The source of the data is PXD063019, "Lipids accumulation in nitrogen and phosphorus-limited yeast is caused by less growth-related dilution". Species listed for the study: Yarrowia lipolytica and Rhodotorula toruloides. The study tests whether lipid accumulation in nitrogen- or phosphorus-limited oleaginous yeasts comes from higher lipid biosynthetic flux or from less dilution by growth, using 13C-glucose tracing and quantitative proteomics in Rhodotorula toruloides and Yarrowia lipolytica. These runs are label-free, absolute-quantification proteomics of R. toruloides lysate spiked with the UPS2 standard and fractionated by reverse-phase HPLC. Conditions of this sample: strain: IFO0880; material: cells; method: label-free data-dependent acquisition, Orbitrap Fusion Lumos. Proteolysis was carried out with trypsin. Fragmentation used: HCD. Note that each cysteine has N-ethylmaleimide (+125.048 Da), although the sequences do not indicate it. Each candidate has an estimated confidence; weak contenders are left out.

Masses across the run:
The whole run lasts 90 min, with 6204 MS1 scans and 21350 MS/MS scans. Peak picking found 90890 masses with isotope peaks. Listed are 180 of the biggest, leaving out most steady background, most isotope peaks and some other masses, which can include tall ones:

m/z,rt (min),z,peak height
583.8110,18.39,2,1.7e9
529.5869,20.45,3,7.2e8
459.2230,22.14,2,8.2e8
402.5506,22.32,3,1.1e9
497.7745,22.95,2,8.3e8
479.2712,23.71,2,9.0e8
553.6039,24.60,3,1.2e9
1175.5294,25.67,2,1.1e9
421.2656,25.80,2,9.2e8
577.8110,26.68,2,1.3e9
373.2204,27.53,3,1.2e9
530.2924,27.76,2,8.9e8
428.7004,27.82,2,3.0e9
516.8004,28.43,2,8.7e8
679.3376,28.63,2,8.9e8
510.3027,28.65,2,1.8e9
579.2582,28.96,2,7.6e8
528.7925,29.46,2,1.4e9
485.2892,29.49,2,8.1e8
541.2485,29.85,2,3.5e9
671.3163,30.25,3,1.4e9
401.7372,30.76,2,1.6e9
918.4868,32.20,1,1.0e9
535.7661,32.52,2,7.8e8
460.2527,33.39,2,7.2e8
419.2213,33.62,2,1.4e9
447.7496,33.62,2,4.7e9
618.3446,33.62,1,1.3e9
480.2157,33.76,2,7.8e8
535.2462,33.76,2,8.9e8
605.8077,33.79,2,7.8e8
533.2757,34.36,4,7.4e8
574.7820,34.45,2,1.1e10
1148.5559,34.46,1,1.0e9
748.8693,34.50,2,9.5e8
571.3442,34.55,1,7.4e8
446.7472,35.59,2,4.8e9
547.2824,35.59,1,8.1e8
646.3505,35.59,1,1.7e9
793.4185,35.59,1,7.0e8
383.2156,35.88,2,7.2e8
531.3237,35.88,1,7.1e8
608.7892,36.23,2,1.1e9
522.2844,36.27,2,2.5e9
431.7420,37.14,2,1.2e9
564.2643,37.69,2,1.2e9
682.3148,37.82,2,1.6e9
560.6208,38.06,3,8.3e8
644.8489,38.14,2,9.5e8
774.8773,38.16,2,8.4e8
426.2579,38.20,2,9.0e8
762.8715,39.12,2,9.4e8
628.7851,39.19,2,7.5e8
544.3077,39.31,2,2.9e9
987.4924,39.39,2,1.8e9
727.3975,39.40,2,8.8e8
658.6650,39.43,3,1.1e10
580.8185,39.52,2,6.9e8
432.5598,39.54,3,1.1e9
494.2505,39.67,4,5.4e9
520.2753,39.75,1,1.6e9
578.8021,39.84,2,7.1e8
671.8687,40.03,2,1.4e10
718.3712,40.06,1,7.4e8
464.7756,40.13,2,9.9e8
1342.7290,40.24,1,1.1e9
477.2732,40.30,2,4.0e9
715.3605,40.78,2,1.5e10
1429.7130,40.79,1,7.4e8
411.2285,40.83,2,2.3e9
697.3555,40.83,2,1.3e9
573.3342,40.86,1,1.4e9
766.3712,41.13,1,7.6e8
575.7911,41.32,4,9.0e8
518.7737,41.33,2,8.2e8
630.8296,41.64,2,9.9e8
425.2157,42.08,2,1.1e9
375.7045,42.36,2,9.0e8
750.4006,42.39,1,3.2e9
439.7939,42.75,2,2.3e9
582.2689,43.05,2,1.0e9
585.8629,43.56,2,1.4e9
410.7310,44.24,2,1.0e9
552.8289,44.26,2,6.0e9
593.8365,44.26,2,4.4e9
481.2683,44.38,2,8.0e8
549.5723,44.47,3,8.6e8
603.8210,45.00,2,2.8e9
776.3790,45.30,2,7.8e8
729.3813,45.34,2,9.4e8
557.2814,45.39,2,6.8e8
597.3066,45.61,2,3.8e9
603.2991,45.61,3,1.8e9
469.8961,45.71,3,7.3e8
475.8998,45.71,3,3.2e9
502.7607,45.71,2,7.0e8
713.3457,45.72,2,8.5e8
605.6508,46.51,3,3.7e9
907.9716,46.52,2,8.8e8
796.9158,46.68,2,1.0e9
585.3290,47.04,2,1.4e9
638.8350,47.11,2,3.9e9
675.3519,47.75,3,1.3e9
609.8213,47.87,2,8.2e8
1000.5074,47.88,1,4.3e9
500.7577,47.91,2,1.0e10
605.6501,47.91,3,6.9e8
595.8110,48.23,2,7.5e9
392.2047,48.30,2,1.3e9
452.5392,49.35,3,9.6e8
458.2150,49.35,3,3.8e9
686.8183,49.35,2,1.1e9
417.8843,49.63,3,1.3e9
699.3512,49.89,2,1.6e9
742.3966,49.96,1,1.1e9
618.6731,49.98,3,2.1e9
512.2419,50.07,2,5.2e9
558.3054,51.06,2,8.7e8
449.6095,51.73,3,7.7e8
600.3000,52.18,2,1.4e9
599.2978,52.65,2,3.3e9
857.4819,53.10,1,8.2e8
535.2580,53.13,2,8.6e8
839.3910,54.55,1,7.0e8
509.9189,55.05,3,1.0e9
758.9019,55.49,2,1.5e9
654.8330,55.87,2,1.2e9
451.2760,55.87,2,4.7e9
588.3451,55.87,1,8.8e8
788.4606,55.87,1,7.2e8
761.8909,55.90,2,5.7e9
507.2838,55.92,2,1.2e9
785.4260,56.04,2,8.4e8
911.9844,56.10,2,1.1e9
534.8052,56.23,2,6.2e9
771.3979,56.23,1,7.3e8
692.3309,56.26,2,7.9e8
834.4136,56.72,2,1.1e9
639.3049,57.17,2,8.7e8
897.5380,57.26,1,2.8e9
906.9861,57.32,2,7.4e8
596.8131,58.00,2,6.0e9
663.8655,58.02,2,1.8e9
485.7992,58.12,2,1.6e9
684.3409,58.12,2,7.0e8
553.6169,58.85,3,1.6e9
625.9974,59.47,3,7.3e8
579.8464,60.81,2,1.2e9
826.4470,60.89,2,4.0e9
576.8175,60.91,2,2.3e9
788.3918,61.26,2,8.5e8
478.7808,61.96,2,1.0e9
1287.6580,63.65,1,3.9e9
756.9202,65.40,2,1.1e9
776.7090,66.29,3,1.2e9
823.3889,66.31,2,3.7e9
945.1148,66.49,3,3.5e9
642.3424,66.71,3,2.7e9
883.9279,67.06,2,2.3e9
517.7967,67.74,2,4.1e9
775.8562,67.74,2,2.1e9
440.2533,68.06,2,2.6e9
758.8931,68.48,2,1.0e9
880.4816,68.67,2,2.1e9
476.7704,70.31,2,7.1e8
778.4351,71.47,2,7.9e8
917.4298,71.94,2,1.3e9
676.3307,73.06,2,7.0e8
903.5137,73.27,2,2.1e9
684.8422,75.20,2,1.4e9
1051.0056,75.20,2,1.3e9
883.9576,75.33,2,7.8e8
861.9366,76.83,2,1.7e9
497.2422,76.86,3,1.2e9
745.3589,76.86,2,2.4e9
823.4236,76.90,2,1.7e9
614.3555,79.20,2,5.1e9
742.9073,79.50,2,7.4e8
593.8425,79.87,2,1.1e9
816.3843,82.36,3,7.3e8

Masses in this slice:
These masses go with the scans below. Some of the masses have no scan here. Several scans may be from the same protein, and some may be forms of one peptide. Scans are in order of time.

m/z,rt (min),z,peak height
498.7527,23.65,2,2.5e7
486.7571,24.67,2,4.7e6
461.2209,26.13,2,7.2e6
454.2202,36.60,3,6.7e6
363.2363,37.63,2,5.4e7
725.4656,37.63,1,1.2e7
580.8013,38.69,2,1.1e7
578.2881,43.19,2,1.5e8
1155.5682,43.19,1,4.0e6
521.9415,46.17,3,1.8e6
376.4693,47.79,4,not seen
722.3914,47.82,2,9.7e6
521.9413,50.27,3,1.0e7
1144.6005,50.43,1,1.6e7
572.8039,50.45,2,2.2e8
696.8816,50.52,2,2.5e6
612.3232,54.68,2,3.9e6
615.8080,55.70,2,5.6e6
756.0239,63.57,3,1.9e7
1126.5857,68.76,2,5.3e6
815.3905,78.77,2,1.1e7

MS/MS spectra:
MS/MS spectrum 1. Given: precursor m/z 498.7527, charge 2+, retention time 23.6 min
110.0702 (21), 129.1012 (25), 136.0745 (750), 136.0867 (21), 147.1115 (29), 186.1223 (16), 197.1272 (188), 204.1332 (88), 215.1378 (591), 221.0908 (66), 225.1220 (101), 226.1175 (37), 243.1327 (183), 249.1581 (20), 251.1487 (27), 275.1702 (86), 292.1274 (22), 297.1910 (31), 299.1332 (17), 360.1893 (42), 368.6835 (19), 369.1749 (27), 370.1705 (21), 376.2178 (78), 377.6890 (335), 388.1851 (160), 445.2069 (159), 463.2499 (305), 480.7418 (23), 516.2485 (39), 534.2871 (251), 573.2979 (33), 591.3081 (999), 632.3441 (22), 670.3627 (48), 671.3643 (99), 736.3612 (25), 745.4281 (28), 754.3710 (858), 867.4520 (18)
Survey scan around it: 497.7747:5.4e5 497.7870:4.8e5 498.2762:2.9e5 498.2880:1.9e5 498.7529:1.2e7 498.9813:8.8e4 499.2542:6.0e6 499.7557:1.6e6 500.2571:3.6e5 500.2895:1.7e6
ID: ELYGASTAGK (firm, 99%)
Protein: DNA-directed RNA polymerase subunit (AAT19DRAFT_8942, A0A2T0AIQ4)
Annotation:
110.0702 21 none
129.1012 25 y1-H2O
136.0745 750 imm(Y)
136.0867 21 none
147.1115 29 y1
186.1223 16 y2-H2O
197.1272 188 none
204.1332 88 y2
215.1378 591 a2
221.0908 66 internal YG
225.1220 101 b2-H2O
226.1175 37 none
243.1327 183 b2
249.1581 20 none
251.1487 27 none
275.1702 86 y3
292.1274 22 internal YGA
297.1910 31 none
299.1332 17 none
360.1893 42 none
368.6835 19 y8-H2O++
369.1749 27 y8-NH3++
370.1705 21 none
376.2178 78 y4
377.6890 335 y8++
388.1851 160 b3-H2O
445.2069 159 b4-H2O
463.2499 305 y5
480.7418 23 none
516.2485 39 b5-H2O
534.2871 251 y6
573.2979 33 y7-H2O
591.3081 999 y7
632.3441 22 none
670.3627 48 none
671.3643 99 none
736.3612 25 y8-H2O
745.4281 28 none
754.3710 858 y8
867.4520 18 y9

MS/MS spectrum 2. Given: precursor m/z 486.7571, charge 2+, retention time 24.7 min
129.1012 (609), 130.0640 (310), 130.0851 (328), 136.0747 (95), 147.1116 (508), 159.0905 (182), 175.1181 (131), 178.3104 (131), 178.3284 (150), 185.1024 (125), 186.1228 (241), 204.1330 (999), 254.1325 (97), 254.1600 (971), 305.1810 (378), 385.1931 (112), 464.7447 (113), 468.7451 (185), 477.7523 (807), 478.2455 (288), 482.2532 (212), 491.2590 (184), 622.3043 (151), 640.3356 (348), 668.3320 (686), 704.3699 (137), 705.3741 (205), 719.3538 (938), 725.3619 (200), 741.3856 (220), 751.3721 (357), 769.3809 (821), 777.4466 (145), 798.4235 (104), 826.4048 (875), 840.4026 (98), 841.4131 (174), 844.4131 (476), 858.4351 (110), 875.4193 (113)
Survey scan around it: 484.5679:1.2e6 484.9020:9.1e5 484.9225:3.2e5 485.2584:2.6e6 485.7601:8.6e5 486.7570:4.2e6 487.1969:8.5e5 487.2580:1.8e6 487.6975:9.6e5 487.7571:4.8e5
ID: PRPMWTGK (firm, 99%)
Protein: DNA-directed RNA polymerase subunit (AAT19DRAFT_8942, A0A2T0AIQ4)
Annotation:
129.1012 609 y1-H2O
130.0640 310 none
130.0851 328 y1-NH3
136.0747 95 none
147.1116 508 y1
159.0905 182 imm(W)
175.1181 131 none
178.3104 131 none
178.3284 150 none
185.1024 125 none
186.1228 241 y2-H2O
204.1330 999 y2
254.1325 97 none
254.1600 971 b2
305.1810 378 y3
385.1931 112 b6++
464.7447 113 none
468.7451 185 none
477.7523 807 precursor-H2O++
478.2455 288 precursor-NH3++
482.2532 212 b4
491.2590 184 y4
622.3043 151 y5
640.3356 348 a5
668.3320 686 b5
704.3699 137 none
705.3741 205 none
719.3538 938 y6
725.3619 200 none
741.3856 220 a6
751.3721 357 b6-H2O
769.3809 821 b6
777.4466 145 none
798.4235 104 none
826.4048 875 b7
840.4026 98 none
841.4131 174 none
844.4131 476 none
858.4351 110 y7-NH3
875.4193 113 none

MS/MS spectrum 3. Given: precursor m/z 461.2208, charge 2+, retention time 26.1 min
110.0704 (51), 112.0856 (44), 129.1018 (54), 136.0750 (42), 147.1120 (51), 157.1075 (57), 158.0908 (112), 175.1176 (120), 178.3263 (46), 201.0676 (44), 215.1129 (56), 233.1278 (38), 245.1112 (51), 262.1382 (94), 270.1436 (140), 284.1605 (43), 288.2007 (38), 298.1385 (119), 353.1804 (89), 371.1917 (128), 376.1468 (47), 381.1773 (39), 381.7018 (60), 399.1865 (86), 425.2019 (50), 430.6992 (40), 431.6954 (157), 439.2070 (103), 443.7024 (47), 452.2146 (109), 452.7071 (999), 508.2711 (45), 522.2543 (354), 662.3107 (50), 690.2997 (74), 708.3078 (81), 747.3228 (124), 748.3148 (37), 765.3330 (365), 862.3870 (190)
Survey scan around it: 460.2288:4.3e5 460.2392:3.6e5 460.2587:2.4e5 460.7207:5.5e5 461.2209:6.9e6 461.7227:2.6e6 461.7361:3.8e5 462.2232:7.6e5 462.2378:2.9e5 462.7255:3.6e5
ID: RGFTCGR (fair, 75%); else anything else (speculative, 25%)
Protein: BY PROTMAP: gi|647396724|emb|CDR39189.1| RHTO0S04e02630g1_1 [Rhodosporidium toruloides] (FGENESH: predicted gene_9.251, A0A0K3CH50), if the peptide is right
Annotation:
110.0704 51 none
112.0856 44 imm(R-NH3)
129.1018 54 none
136.0750 42 none
147.1120 51 none
157.1075 57 y1-H2O
158.0908 112 y1-NH3
175.1176 120 y1
178.3263 46 none
201.0676 44 none
215.1129 56 y2-NH3
233.1278 38 none
245.1112 51 none
262.1382 94 none
270.1436 140 none
284.1605 43 none
288.2007 38 none
298.1385 119 none
353.1804 89 none
371.1917 128 none
376.1468 47 none
381.1773 39 none
381.7018 60 none
399.1865 86 none
425.2019 50 none
430.6992 40 none
431.6954 157 none
439.2070 103 none
443.7024 47 none
452.2146 109 precursor-H2O++
452.7071 999 precursor-NH3++
508.2711 45 none
522.2543 354 none
662.3107 50 none
690.2997 74 b5
708.3078 81 y5
747.3228 124 b6
748.3148 37 y6-NH3
765.3330 365 y6
862.3870 190 none

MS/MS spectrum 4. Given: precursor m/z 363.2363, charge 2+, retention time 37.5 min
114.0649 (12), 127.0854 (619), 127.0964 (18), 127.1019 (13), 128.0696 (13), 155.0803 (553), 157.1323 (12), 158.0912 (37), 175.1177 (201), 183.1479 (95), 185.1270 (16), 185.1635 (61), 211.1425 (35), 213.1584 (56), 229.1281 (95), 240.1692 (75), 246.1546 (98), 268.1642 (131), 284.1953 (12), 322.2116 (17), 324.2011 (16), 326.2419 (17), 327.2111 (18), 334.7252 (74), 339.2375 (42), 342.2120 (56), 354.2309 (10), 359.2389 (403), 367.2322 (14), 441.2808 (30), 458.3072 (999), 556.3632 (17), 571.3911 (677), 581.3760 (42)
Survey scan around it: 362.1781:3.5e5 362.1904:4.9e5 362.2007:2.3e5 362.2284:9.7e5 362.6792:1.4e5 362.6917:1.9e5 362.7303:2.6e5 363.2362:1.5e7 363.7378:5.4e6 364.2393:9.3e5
ID: GPIVLAR (firm, 99%)
Protein: BY PROTMAP: gi|647396724|emb|CDR39189.1| RHTO0S04e02630g1_1 [Rhodosporidium toruloides] (FGENESH: predicted gene_9.251, A0A0K3CH50)
Annotation:
114.0649 12 none
127.0854 619 a2
127.0964 18 none
127.1019 13 none
128.0696 13 none
155.0803 553 b2
157.1323 12 internal LA-CO
158.0912 37 y1-NH3
175.1177 201 y1
183.1479 95 internal PI-CO
185.1270 16 internal LA
185.1635 61 internal IV-CO
211.1425 35 internal PI
213.1584 56 internal IV
229.1281 95 y2-NH3
240.1692 75 a3
246.1546 98 y2
268.1642 131 b3
284.1953 12 internal VLA
322.2116 17 none
324.2011 16 none
326.2419 17 internal IVL
327.2111 18 none
334.7252 74 y6++
339.2375 42 a4
342.2120 56 y3-NH3
354.2309 10 precursor-H2O++
359.2389 403 y3
367.2322 14 b4
441.2808 30 y4-NH3
458.3072 999 y4
556.3632 17 none
571.3911 677 y5
581.3760 42 none

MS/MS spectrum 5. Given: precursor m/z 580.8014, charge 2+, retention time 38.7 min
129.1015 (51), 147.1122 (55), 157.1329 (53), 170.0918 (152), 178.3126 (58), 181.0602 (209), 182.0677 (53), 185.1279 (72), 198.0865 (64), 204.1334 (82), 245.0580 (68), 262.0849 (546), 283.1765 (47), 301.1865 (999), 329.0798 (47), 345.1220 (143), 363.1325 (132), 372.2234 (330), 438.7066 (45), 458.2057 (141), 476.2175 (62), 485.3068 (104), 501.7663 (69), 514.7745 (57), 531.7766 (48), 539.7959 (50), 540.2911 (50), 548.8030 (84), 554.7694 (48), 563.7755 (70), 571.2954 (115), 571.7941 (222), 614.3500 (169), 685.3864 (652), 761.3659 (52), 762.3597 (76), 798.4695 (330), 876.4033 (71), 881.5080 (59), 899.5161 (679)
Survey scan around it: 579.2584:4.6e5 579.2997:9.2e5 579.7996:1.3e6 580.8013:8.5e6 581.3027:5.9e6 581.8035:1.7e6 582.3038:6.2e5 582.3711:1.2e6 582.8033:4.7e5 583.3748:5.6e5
ID: NM(+15.99)TIAEIAPGK (firm, 99%)
Protein: BY PROTMAP: gi|647396724|emb|CDR39189.1| RHTO0S04e02630g1_1 [Rhodosporidium toruloides] (FGENESH: predicted gene_9.251, A0A0K3CH50)
Annotation:
129.1015 51 y1-H2O
147.1122 55 y1
157.1329 53 internal IA-CO
170.0918 152 none
178.3126 58 none
181.0602 209 none
182.0677 53 none
185.1279 72 internal IA
198.0865 64 b2-CH4SO
204.1334 82 y2
245.0580 68 b2-NH3
262.0849 546 b2
283.1765 47 y3-H2O
301.1865 999 y3
329.0798 47 none
345.1220 143 b3-H2O
363.1325 132 b3
372.2234 330 y4
438.7066 45 none
458.2057 141 b4-H2O
476.2175 62 b4
485.3068 104 y5
501.7663 69 none
514.7745 57 y10-H2O++
531.7766 48 none
539.7959 50 none
540.2911 50 none
548.8030 84 precursor-CH4SO++
554.7694 48 none
563.7755 70 none
571.2954 115 none
571.7941 222 precursor-H2O++
614.3500 169 y6
685.3864 652 y7
761.3659 52 none
762.3597 76 none
798.4695 330 y8
876.4033 71 none
881.5080 59 y9-H2O
899.5161 679 y9

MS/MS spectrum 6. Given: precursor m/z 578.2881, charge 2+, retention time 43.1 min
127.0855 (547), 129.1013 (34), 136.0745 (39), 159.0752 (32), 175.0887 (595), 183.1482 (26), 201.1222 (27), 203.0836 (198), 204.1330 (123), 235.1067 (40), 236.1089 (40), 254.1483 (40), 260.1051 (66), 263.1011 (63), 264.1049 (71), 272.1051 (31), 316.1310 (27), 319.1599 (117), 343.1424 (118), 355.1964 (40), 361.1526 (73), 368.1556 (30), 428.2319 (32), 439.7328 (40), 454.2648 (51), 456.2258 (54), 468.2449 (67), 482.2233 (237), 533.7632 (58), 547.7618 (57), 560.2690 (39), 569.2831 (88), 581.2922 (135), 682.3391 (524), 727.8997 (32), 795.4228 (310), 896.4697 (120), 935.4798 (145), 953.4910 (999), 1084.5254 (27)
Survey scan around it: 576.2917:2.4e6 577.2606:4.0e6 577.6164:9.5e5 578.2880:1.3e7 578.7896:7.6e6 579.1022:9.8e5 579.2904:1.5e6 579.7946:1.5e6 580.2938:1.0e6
ID: AMGTITVYDGK (firm, 99%)
Protein: BY PROTMAP: gi|647396724|emb|CDR39189.1| RHTO0S04e02630g1_1 [Rhodosporidium toruloides] (FGENESH: predicted gene_9.251, A0A0K3CH50)
Annotation:
127.0855 547 none
129.1013 34 y1-H2O
136.0745 39 imm(Y)
159.0752 32 internal GT
175.0887 595 a2
183.1482 26 none
201.1222 27 internal TV
203.0836 198 b2
204.1330 123 y2
235.1067 40 none
236.1089 40 none
254.1483 40 none
260.1051 66 b3
263.1011 63 none
264.1049 71 none
272.1051 31 none
316.1310 27 none
319.1599 117 y3
343.1424 118 b4-H2O
355.1964 40 none
361.1526 73 b4
368.1556 30 none
428.2319 32 none
439.7328 40 y8-H2O++
454.2648 51 none
456.2258 54 b5-H2O
468.2449 67 y9-H2O++
482.2233 237 y4
533.7632 58 y10-H2O++
547.7618 57 none
560.2690 39 none
569.2831 88 precursor-H2O++
581.2922 135 y5
682.3391 524 y6
727.8997 32 none
795.4228 310 y7
896.4697 120 y8
935.4798 145 y9-H2O
953.4910 999 y9
1084.5254 27 y10

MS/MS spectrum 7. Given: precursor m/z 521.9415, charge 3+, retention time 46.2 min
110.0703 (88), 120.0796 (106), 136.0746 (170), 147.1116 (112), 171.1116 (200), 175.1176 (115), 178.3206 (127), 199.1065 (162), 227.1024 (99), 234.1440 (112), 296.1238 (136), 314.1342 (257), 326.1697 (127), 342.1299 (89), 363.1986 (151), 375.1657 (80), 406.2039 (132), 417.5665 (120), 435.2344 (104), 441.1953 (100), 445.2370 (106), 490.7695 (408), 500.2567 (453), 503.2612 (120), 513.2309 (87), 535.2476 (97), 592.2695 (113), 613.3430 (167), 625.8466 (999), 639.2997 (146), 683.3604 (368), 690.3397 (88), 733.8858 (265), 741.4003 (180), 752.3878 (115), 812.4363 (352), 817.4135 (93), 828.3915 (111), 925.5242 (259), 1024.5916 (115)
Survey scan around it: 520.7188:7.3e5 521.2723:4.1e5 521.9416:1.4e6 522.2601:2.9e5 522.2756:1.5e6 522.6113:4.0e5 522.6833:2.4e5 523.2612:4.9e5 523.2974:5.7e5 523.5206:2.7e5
ID: PTDPEVLAQLHSTR (firm, 99%)
Protein: BY PROTMAP: gi|647396724|emb|CDR39189.1| RHTO0S04e02630g1_1 [Rhodosporidium toruloides] (FGENESH: predicted gene_9.251, A0A0K3CH50)
Annotation:
110.0703 88 imm(H)
120.0796 106 none
136.0746 170 none
147.1116 112 none
171.1116 200 a2
175.1176 115 y1
178.3206 127 none
199.1065 162 b2
227.1024 99 internal PE
234.1440 112 none
296.1238 136 b3-H2O
314.1342 257 b3
326.1697 127 internal PEV
342.1299 89 internal DPE
363.1986 151 y3
375.1657 80 none
406.2039 132 none
417.5665 120 y11+++
435.2344 104 none
441.1953 100 internal DPEV
445.2370 106 none
490.7695 408 none
500.2567 453 y4
503.2612 120 none
513.2309 87 none
535.2476 97 none
592.2695 113 none
613.3430 167 y5
625.8466 999 y11++
639.2997 146 b6
683.3604 368 y12++
690.3397 88 none
733.8858 265 y13++
741.4003 180 y6
752.3878 115 b7
812.4363 352 y7
817.4135 93 none
828.3915 111 none
925.5242 259 y8
1024.5916 115 y9

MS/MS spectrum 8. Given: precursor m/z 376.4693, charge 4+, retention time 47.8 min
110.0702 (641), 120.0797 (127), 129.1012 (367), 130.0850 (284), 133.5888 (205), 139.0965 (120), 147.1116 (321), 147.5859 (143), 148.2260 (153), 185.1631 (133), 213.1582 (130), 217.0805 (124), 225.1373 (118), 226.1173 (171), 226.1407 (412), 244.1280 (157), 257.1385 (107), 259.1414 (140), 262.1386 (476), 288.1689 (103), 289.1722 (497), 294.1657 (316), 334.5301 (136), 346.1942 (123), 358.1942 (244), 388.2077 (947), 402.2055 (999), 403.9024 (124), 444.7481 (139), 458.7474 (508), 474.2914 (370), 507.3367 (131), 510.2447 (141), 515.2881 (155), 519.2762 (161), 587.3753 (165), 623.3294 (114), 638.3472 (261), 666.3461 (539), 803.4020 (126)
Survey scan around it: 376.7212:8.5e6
ID: RHPQFHLIVLDK (firm, 99%)
Protein: Uncharacterized protein (FGENESH: predicted gene_1.60, A0A0K3C3Q0)
Annotation:
110.0702 641 imm(H)
120.0797 127 imm(F)
129.1012 367 y1-H2O
130.0850 284 y1-NH3
133.5888 205 none
139.0965 120 none
147.1116 321 y1
147.5859 143 b2++
148.2260 153 none
185.1631 133 internal IV-CO
213.1582 130 internal IV
217.0805 124 none
225.1373 118 none
226.1173 171 internal PQ
226.1407 412 none
244.1280 157 y2-H2O
257.1385 107 none
259.1414 140 none
262.1386 476 y2
288.1689 103 none
289.1722 497 none
294.1657 316 b2
334.5301 136 none
346.1942 123 none
358.1942 244 y3-NH3
388.2077 947 none
402.2055 999 b6++
403.9024 124 y10+++
444.7481 139 none
458.7474 508 b7++
474.2914 370 y4
507.3367 131 none
510.2447 141 internal HPQF
515.2881 155 b8++
519.2762 161 b4
587.3753 165 y5
623.3294 114 internal PQFHL
638.3472 261 a5
666.3461 539 b5
803.4020 126 b6

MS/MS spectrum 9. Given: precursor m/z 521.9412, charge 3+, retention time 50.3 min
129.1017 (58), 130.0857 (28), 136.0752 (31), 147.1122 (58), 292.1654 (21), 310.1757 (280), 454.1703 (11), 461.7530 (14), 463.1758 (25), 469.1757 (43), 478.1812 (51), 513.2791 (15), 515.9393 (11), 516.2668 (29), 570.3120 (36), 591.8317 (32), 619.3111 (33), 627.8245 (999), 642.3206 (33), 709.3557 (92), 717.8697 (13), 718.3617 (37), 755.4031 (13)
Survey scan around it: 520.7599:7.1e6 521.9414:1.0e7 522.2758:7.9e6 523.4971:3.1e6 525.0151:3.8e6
ID: NRLEEILRDDYK (firm, 99%)
Protein: DNA-directed RNA polymerase subunit (AAT19DRAFT_8942, A0A2T0AIQ4)
Annotation:
129.1017 58 y1-H2O
130.0857 28 y1-NH3
136.0752 31 imm(Y)
147.1122 58 y1
292.1654 21 y2-H2O
310.1757 280 y2
454.1703 11 none
461.7530 14 y7++
463.1758 25 none
469.1757 43 none
478.1812 51 none
513.2791 15 b4
515.9393 11 precursor-H2O+++
516.2668 29 precursor-NH3+++
570.3120 36 b9++
591.8317 32 none
619.3111 33 b10-NH3++
627.8245 999 b10++
642.3206 33 b5
709.3557 92 b11++
717.8697 13 none
718.3617 37 none
755.4031 13 b6

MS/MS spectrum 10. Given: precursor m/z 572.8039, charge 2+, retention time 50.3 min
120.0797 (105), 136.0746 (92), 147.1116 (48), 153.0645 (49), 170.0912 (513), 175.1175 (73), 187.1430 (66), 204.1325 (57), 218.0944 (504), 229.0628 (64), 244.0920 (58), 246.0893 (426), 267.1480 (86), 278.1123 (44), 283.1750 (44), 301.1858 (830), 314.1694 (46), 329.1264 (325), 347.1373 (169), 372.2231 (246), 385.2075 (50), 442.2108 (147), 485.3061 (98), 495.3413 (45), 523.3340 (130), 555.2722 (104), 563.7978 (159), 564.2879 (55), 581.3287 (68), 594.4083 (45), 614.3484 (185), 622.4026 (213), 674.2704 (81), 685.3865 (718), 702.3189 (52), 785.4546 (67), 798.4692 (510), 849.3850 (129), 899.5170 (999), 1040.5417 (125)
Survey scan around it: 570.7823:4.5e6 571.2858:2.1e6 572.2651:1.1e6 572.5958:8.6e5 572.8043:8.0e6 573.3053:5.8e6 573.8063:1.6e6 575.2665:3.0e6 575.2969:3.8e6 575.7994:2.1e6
Against scan 5, the neutral mass is about 15.99 Da lighter. The peaks in common include that scan's y2, y3, y4, y5, y6, y7, y8 and y9. Shifted by that mass: that scan's b2 to 246.0893, b3 to 347.1373.
ID: NMTIAEIAPGK (firm, 99%)
Protein: BY PROTMAP: gi|647396724|emb|CDR39189.1| RHTO0S04e02630g1_1 [Rhodosporidium toruloides] (FGENESH: predicted gene_9.251, A0A0K3CH50)
Annotation:
120.0797 105 none
136.0746 92 none
147.1116 48 y1
153.0645 49 none
170.0912 513 none
175.1175 73 none
187.1430 66 none
204.1325 57 y2
218.0944 504 a2
229.0628 64 b2-NH3
244.0920 58 none
246.0893 426 b2
267.1480 86 none
278.1123 44 none
283.1750 44 y3-H2O
301.1858 830 y3
314.1694 46 internal IAE
329.1264 325 b3-H2O
347.1373 169 b3
372.2231 246 y4
385.2075 50 internal AEIA
442.2108 147 b4-H2O
485.3061 98 y5
495.3413 45 none
523.3340 130 none
555.2722 104 none
563.7978 159 precursor-H2O++
564.2879 55 precursor-NH3++
581.3287 68 none
594.4083 45 none
614.3484 185 y6
622.4026 213 none
674.2704 81 none
685.3865 718 y7
702.3189 52 none
785.4546 67 none
798.4692 510 y8
849.3850 129 none
899.5170 999 y9
1040.5417 125 none

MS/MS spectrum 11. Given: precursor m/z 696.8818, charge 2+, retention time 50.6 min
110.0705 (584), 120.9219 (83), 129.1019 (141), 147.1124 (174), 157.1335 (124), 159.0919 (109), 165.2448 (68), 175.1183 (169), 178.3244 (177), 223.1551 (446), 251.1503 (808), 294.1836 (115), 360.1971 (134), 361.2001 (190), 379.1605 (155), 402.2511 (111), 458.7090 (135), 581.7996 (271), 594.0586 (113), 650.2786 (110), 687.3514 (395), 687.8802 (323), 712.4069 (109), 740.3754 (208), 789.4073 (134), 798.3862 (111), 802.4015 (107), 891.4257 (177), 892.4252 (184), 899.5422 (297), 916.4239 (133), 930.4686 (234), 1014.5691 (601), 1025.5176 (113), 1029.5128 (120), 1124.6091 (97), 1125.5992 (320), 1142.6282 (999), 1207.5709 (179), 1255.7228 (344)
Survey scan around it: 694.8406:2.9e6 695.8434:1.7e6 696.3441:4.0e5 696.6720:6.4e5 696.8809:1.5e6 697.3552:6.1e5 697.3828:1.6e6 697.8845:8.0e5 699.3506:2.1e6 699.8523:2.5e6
ID: HLQDGDIVILNR (good, 95%)
Protein: DNA-directed RNA polymerase subunit (AAT19DRAFT_8942, A0A2T0AIQ4)
Annotation:
110.0705 584 imm(H)
120.9219 83 none
129.1019 141 none
147.1124 174 none
157.1335 124 none
159.0919 109 none
165.2448 68 none
175.1183 169 y1
178.3244 177 none
223.1551 446 a2
251.1503 808 b2
294.1836 115 none
360.1971 134 none
361.2001 190 b3-H2O
379.1605 155 none
402.2511 111 y3
458.7090 135 none
581.7996 271 none
594.0586 113 none
650.2786 110 none
687.3514 395 none
687.8802 323 precursor-H2O++
712.4069 109 none
740.3754 208 none
789.4073 134 none
798.3862 111 none
802.4015 107 none
891.4257 177 none
892.4252 184 none
899.5422 297 y8
916.4239 133 none
930.4686 234 none
1014.5691 601 y9
1025.5176 113 none
1029.5128 120 none
1124.6091 97 y10-H2O
1125.5992 320 y10-NH3
1142.6282 999 y10
1207.5709 179 none
1255.7228 344 y11

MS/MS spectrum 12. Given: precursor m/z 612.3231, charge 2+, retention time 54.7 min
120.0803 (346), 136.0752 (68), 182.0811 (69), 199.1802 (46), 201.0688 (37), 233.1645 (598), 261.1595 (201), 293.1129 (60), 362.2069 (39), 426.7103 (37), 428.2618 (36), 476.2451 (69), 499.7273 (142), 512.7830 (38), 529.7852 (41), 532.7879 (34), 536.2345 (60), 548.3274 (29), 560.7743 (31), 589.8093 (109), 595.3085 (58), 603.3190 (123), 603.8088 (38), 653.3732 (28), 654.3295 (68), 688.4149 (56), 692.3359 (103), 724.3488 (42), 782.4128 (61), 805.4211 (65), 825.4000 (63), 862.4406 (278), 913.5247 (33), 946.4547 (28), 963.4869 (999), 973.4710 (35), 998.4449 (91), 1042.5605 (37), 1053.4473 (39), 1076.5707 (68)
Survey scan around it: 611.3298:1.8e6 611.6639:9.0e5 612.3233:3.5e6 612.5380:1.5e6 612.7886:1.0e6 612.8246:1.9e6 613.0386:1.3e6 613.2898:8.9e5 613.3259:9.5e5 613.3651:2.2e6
ID: FLTGIRPQEY (firm, 99%)
Protein: DNA-directed RNA polymerase subunit (AAT19DRAFT_8942, A0A2T0AIQ4)
Annotation:
120.0803 346 imm(F)
136.0752 68 imm(Y)
182.0811 69 y1
199.1802 46 none
201.0688 37 none
233.1645 598 a2
261.1595 201 b2
293.1129 60 y2-H2O
362.2069 39 b3
426.7103 37 none
428.2618 36 internal TGIR
476.2451 69 none
499.7273 142 none
512.7830 38 b9-H2O++
529.7852 41 y9-H2O++
532.7879 34 none
536.2345 60 y4
548.3274 29 none
560.7743 31 none
589.8093 109 none
595.3085 58 none
603.3190 123 precursor-H2O++
603.8088 38 precursor-NH3++
653.3732 28 none
654.3295 68 none
688.4149 56 b6
692.3359 103 y5
724.3488 42 none
782.4128 61 none
805.4211 65 y6
825.4000 63 none
862.4406 278 y7
913.5247 33 b8
946.4547 28 y8-NH3
963.4869 999 y8
973.4710 35 none
998.4449 91 none
1042.5605 37 b9
1053.4473 39 none
1076.5707 68 y9

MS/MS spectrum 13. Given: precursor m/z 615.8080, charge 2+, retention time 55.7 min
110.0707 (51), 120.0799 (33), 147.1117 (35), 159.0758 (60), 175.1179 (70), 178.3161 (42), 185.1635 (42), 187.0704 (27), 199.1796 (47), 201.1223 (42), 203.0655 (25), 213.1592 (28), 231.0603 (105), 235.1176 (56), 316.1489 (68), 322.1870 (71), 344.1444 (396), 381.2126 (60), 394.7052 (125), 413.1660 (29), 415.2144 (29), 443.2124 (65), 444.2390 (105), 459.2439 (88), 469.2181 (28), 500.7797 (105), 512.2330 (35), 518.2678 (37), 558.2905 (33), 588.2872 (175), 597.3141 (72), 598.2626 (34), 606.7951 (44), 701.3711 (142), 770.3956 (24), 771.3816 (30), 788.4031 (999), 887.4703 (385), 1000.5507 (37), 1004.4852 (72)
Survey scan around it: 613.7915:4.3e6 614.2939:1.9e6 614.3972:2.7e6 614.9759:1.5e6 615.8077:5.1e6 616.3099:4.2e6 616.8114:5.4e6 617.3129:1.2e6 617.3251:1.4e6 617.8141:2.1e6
ID: DDLVSIEHFR (firm, 99%)
Protein: DNA-directed RNA polymerase subunit (AAT19DRAFT_8942, A0A2T0AIQ4)
Annotation:
110.0707 51 imm(H)
120.0799 33 imm(F)
147.1117 35 none
159.0758 60 none
175.1179 70 y1
178.3161 42 none
185.1635 42 internal LV-CO
187.0704 27 none
199.1796 47 none
201.1223 42 internal SI
203.0655 25 a2
213.1592 28 internal LV
231.0603 105 b2
235.1176 56 none
316.1489 68 a3
322.1870 71 y2
344.1444 396 b3
381.2126 60 none
394.7052 125 y6++
413.1660 29 none
415.2144 29 a4
443.2124 65 b4
444.2390 105 y7++
459.2439 88 y3
469.2181 28 none
500.7797 105 y8++
512.2330 35 b5-H2O
518.2678 37 none
558.2905 33 y9++
588.2872 175 y4
597.3141 72 none
598.2626 34 none
606.7951 44 none
701.3711 142 y5
770.3956 24 y6-H2O
771.3816 30 y6-NH3
788.4031 999 y6
887.4703 385 y7
1000.5507 37 y8
1004.4852 72 none

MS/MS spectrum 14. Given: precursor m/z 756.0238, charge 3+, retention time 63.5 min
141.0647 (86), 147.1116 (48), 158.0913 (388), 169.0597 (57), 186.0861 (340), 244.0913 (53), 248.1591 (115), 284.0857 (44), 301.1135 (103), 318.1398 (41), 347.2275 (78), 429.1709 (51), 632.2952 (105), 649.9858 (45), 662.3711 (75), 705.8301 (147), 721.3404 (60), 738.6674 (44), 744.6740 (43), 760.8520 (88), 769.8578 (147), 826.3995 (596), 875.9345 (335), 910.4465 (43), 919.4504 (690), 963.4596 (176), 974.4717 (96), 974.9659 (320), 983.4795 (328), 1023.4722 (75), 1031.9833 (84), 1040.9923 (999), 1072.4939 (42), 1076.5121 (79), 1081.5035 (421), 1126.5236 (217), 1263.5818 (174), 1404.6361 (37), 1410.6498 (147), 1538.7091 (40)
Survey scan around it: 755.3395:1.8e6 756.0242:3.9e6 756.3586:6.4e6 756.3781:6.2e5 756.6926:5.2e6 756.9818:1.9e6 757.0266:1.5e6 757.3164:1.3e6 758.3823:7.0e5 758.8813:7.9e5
ID: NADQSVLQFHYGEDSLDVTK (firm, 99%)
Protein: DNA-directed RNA polymerase subunit (AAT19DRAFT_8942, A0A2T0AIQ4)
Annotation:
141.0647 86 none
147.1116 48 y1
158.0913 388 a2
169.0597 57 b2-NH3
186.0861 340 b2
244.0913 53 internal DQ
248.1591 115 y2
284.0857 44 b3-NH3
301.1135 103 b3
318.1398 41 none
347.2275 78 y3
429.1709 51 b4
632.2952 105 y11++
649.9858 45 none
662.3711 75 y6
705.8301 147 y12++
721.3404 60 none
738.6674 44 none
744.6740 43 none
760.8520 88 y13-H2O++
769.8578 147 y13++
826.3995 596 y14++
875.9345 335 y15++
910.4465 43 y16-H2O++
919.4504 690 y16++
963.4596 176 y9
974.4717 96 y17-H2O++
974.9659 320 y17-NH3++
983.4795 328 y17++
1023.4722 75 none
1031.9833 84 y18-H2O++
1040.9923 999 y18++
1072.4939 42 none
1076.5121 79 y19++
1081.5035 421 none
1126.5236 217 y10
1263.5818 174 y11
1404.6361 37 none
1410.6498 147 y12
1538.7091 40 y13

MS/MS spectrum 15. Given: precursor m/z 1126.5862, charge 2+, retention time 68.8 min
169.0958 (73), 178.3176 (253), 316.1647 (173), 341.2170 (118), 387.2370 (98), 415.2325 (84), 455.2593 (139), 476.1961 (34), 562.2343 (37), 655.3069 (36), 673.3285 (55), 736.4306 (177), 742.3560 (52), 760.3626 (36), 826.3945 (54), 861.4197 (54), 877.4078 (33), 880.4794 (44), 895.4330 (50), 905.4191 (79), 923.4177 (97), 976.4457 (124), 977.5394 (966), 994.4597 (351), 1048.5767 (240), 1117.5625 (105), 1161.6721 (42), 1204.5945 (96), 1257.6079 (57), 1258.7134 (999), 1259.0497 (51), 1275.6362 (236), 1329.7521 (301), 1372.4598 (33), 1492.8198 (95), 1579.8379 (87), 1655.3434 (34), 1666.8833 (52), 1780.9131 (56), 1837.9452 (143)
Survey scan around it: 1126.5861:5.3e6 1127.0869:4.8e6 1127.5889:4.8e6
ID: PAFVGGGSSYAPLAPGSPALGGPPK (firm, 99%)
Protein: BY PROTMAP: gi|647396724|emb|CDR39189.1| RHTO0S04e02630g1_1 [Rhodosporidium toruloides] (FGENESH: predicted gene_9.251, A0A0K3CH50)
Annotation:
169.0958 73 b2
178.3176 253 none
316.1647 173 b3
341.2170 118 y3
387.2370 98 a4
415.2325 84 b4
455.2593 139 y5
476.1961 34 none
562.2343 37 none
655.3069 36 b8-H2O
673.3285 55 b8
736.4306 177 y8
742.3560 52 b9-H2O
760.3626 36 b9
826.3945 54 none
861.4197 54 none
877.4078 33 none
880.4794 44 y10
895.4330 50 a10
905.4191 79 b10-H2O
923.4177 97 b10
976.4457 124 b11-H2O
977.5394 966 y11
994.4597 351 b11
1048.5767 240 y12
1117.5625 105 precursor-H2O++
1161.6721 42 y13
1204.5945 96 b13
1257.6079 57 b14-H2O
1258.7134 999 y14
1259.0497 51 none
1275.6362 236 b14
1329.7521 301 y15
1372.4598 33 none
1492.8198 95 y16
1579.8379 87 y17
1655.3434 34 none
1666.8833 52 y18
1780.9131 56 y20
1837.9452 143 y21

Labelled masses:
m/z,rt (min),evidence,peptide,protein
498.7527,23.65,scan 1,ELYGASTAGK,DNA-directed RNA polymerase subunit (A0A2T0AIQ4)
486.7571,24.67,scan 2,PRPMWTGK,DNA-directed RNA polymerase subunit (A0A2T0AIQ4)
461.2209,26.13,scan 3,RGFTCGR (uncertain),"BY PROTMAP: gi|647396724|emb|CDR39189.1| RHTO0S04e02630g1_1 [Rhodosporidium toruloides] (A0A0K3CH50), if the peptide is right"
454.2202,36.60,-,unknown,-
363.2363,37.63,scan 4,GPIVLAR,BY PROTMAP: gi|647396724|emb|CDR39189.1| RHTO0S04e02630g1_1 [Rhodosporidium toruloides] (A0A0K3CH50)
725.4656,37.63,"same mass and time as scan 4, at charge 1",GPIVLAR,BY PROTMAP: gi|647396724|emb|CDR39189.1| RHTO0S04e02630g1_1 [Rhodosporidium toruloides] (A0A0K3CH50)
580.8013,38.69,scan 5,NM(+15.99)TIAEIAPGK,BY PROTMAP: gi|647396724|emb|CDR39189.1| RHTO0S04e02630g1_1 [Rhodosporidium toruloides] (A0A0K3CH50)
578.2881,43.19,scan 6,AMGTITVYDGK,BY PROTMAP: gi|647396724|emb|CDR39189.1| RHTO0S04e02630g1_1 [Rhodosporidium toruloides] (A0A0K3CH50)
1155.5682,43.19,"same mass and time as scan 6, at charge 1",AMGTITVYDGK,BY PROTMAP: gi|647396724|emb|CDR39189.1| RHTO0S04e02630g1_1 [Rhodosporidium toruloides] (A0A0K3CH50)
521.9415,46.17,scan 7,PTDPEVLAQLHSTR,BY PROTMAP: gi|647396724|emb|CDR39189.1| RHTO0S04e02630g1_1 [Rhodosporidium toruloides] (A0A0K3CH50)
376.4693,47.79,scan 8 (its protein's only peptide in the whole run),RHPQFHLIVLDK,Uncharacterized protein (A0A0K3C3Q0) (rests on one peptide)
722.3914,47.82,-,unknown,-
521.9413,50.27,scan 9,NRLEEILRDDYK,DNA-directed RNA polymerase subunit (A0A2T0AIQ4)
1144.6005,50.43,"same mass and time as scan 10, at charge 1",NMTIAEIAPGK,BY PROTMAP: gi|647396724|emb|CDR39189.1| RHTO0S04e02630g1_1 [Rhodosporidium toruloides] (A0A0K3CH50)
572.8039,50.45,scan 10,NMTIAEIAPGK,BY PROTMAP: gi|647396724|emb|CDR39189.1| RHTO0S04e02630g1_1 [Rhodosporidium toruloides] (A0A0K3CH50)
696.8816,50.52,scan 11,HLQDGDIVILNR,DNA-directed RNA polymerase subunit (A0A2T0AIQ4)
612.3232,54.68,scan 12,FLTGIRPQEY,DNA-directed RNA polymerase subunit (A0A2T0AIQ4)
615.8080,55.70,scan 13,DDLVSIEHFR,DNA-directed RNA polymerase subunit (A0A2T0AIQ4)
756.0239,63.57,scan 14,NADQSVLQFHYGEDSLDVTK,DNA-directed RNA polymerase subunit (A0A2T0AIQ4)
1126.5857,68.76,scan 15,PAFVGGGSSYAPLAPGSPALGGPPK,BY PROTMAP: gi|647396724|emb|CDR39189.1| RHTO0S04e02630g1_1 [Rhodosporidium toruloides] (A0A0K3CH50)
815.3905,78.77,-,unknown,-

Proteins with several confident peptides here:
- Scans 1, 2, 9, 11, 12, 13 and 14: 7 peptides of DNA-directed RNA polymerase subunit (AAT19DRAFT_8942, A0A2T0AIQ4). These scans cover residues 669-680, 811-818, 888-897, 969-980, 1078-1087, 1132-1151 and 1256-1265 of its 1782 residues.
- Scans 4, 5, 6, 7, 10 and 15: 5 peptides of BY PROTMAP: gi|647396724|emb|CDR39189.1| RHTO0S04e02630g1_1 [Rhodosporidium toruloides] (FGENESH: predicted gene_9.251, A0A0K3CH50). These scans cover residues 218-228, 245-269, 571-581, 728-734 and 769-782 of its 1229 residues. Scan 3 may belong here too.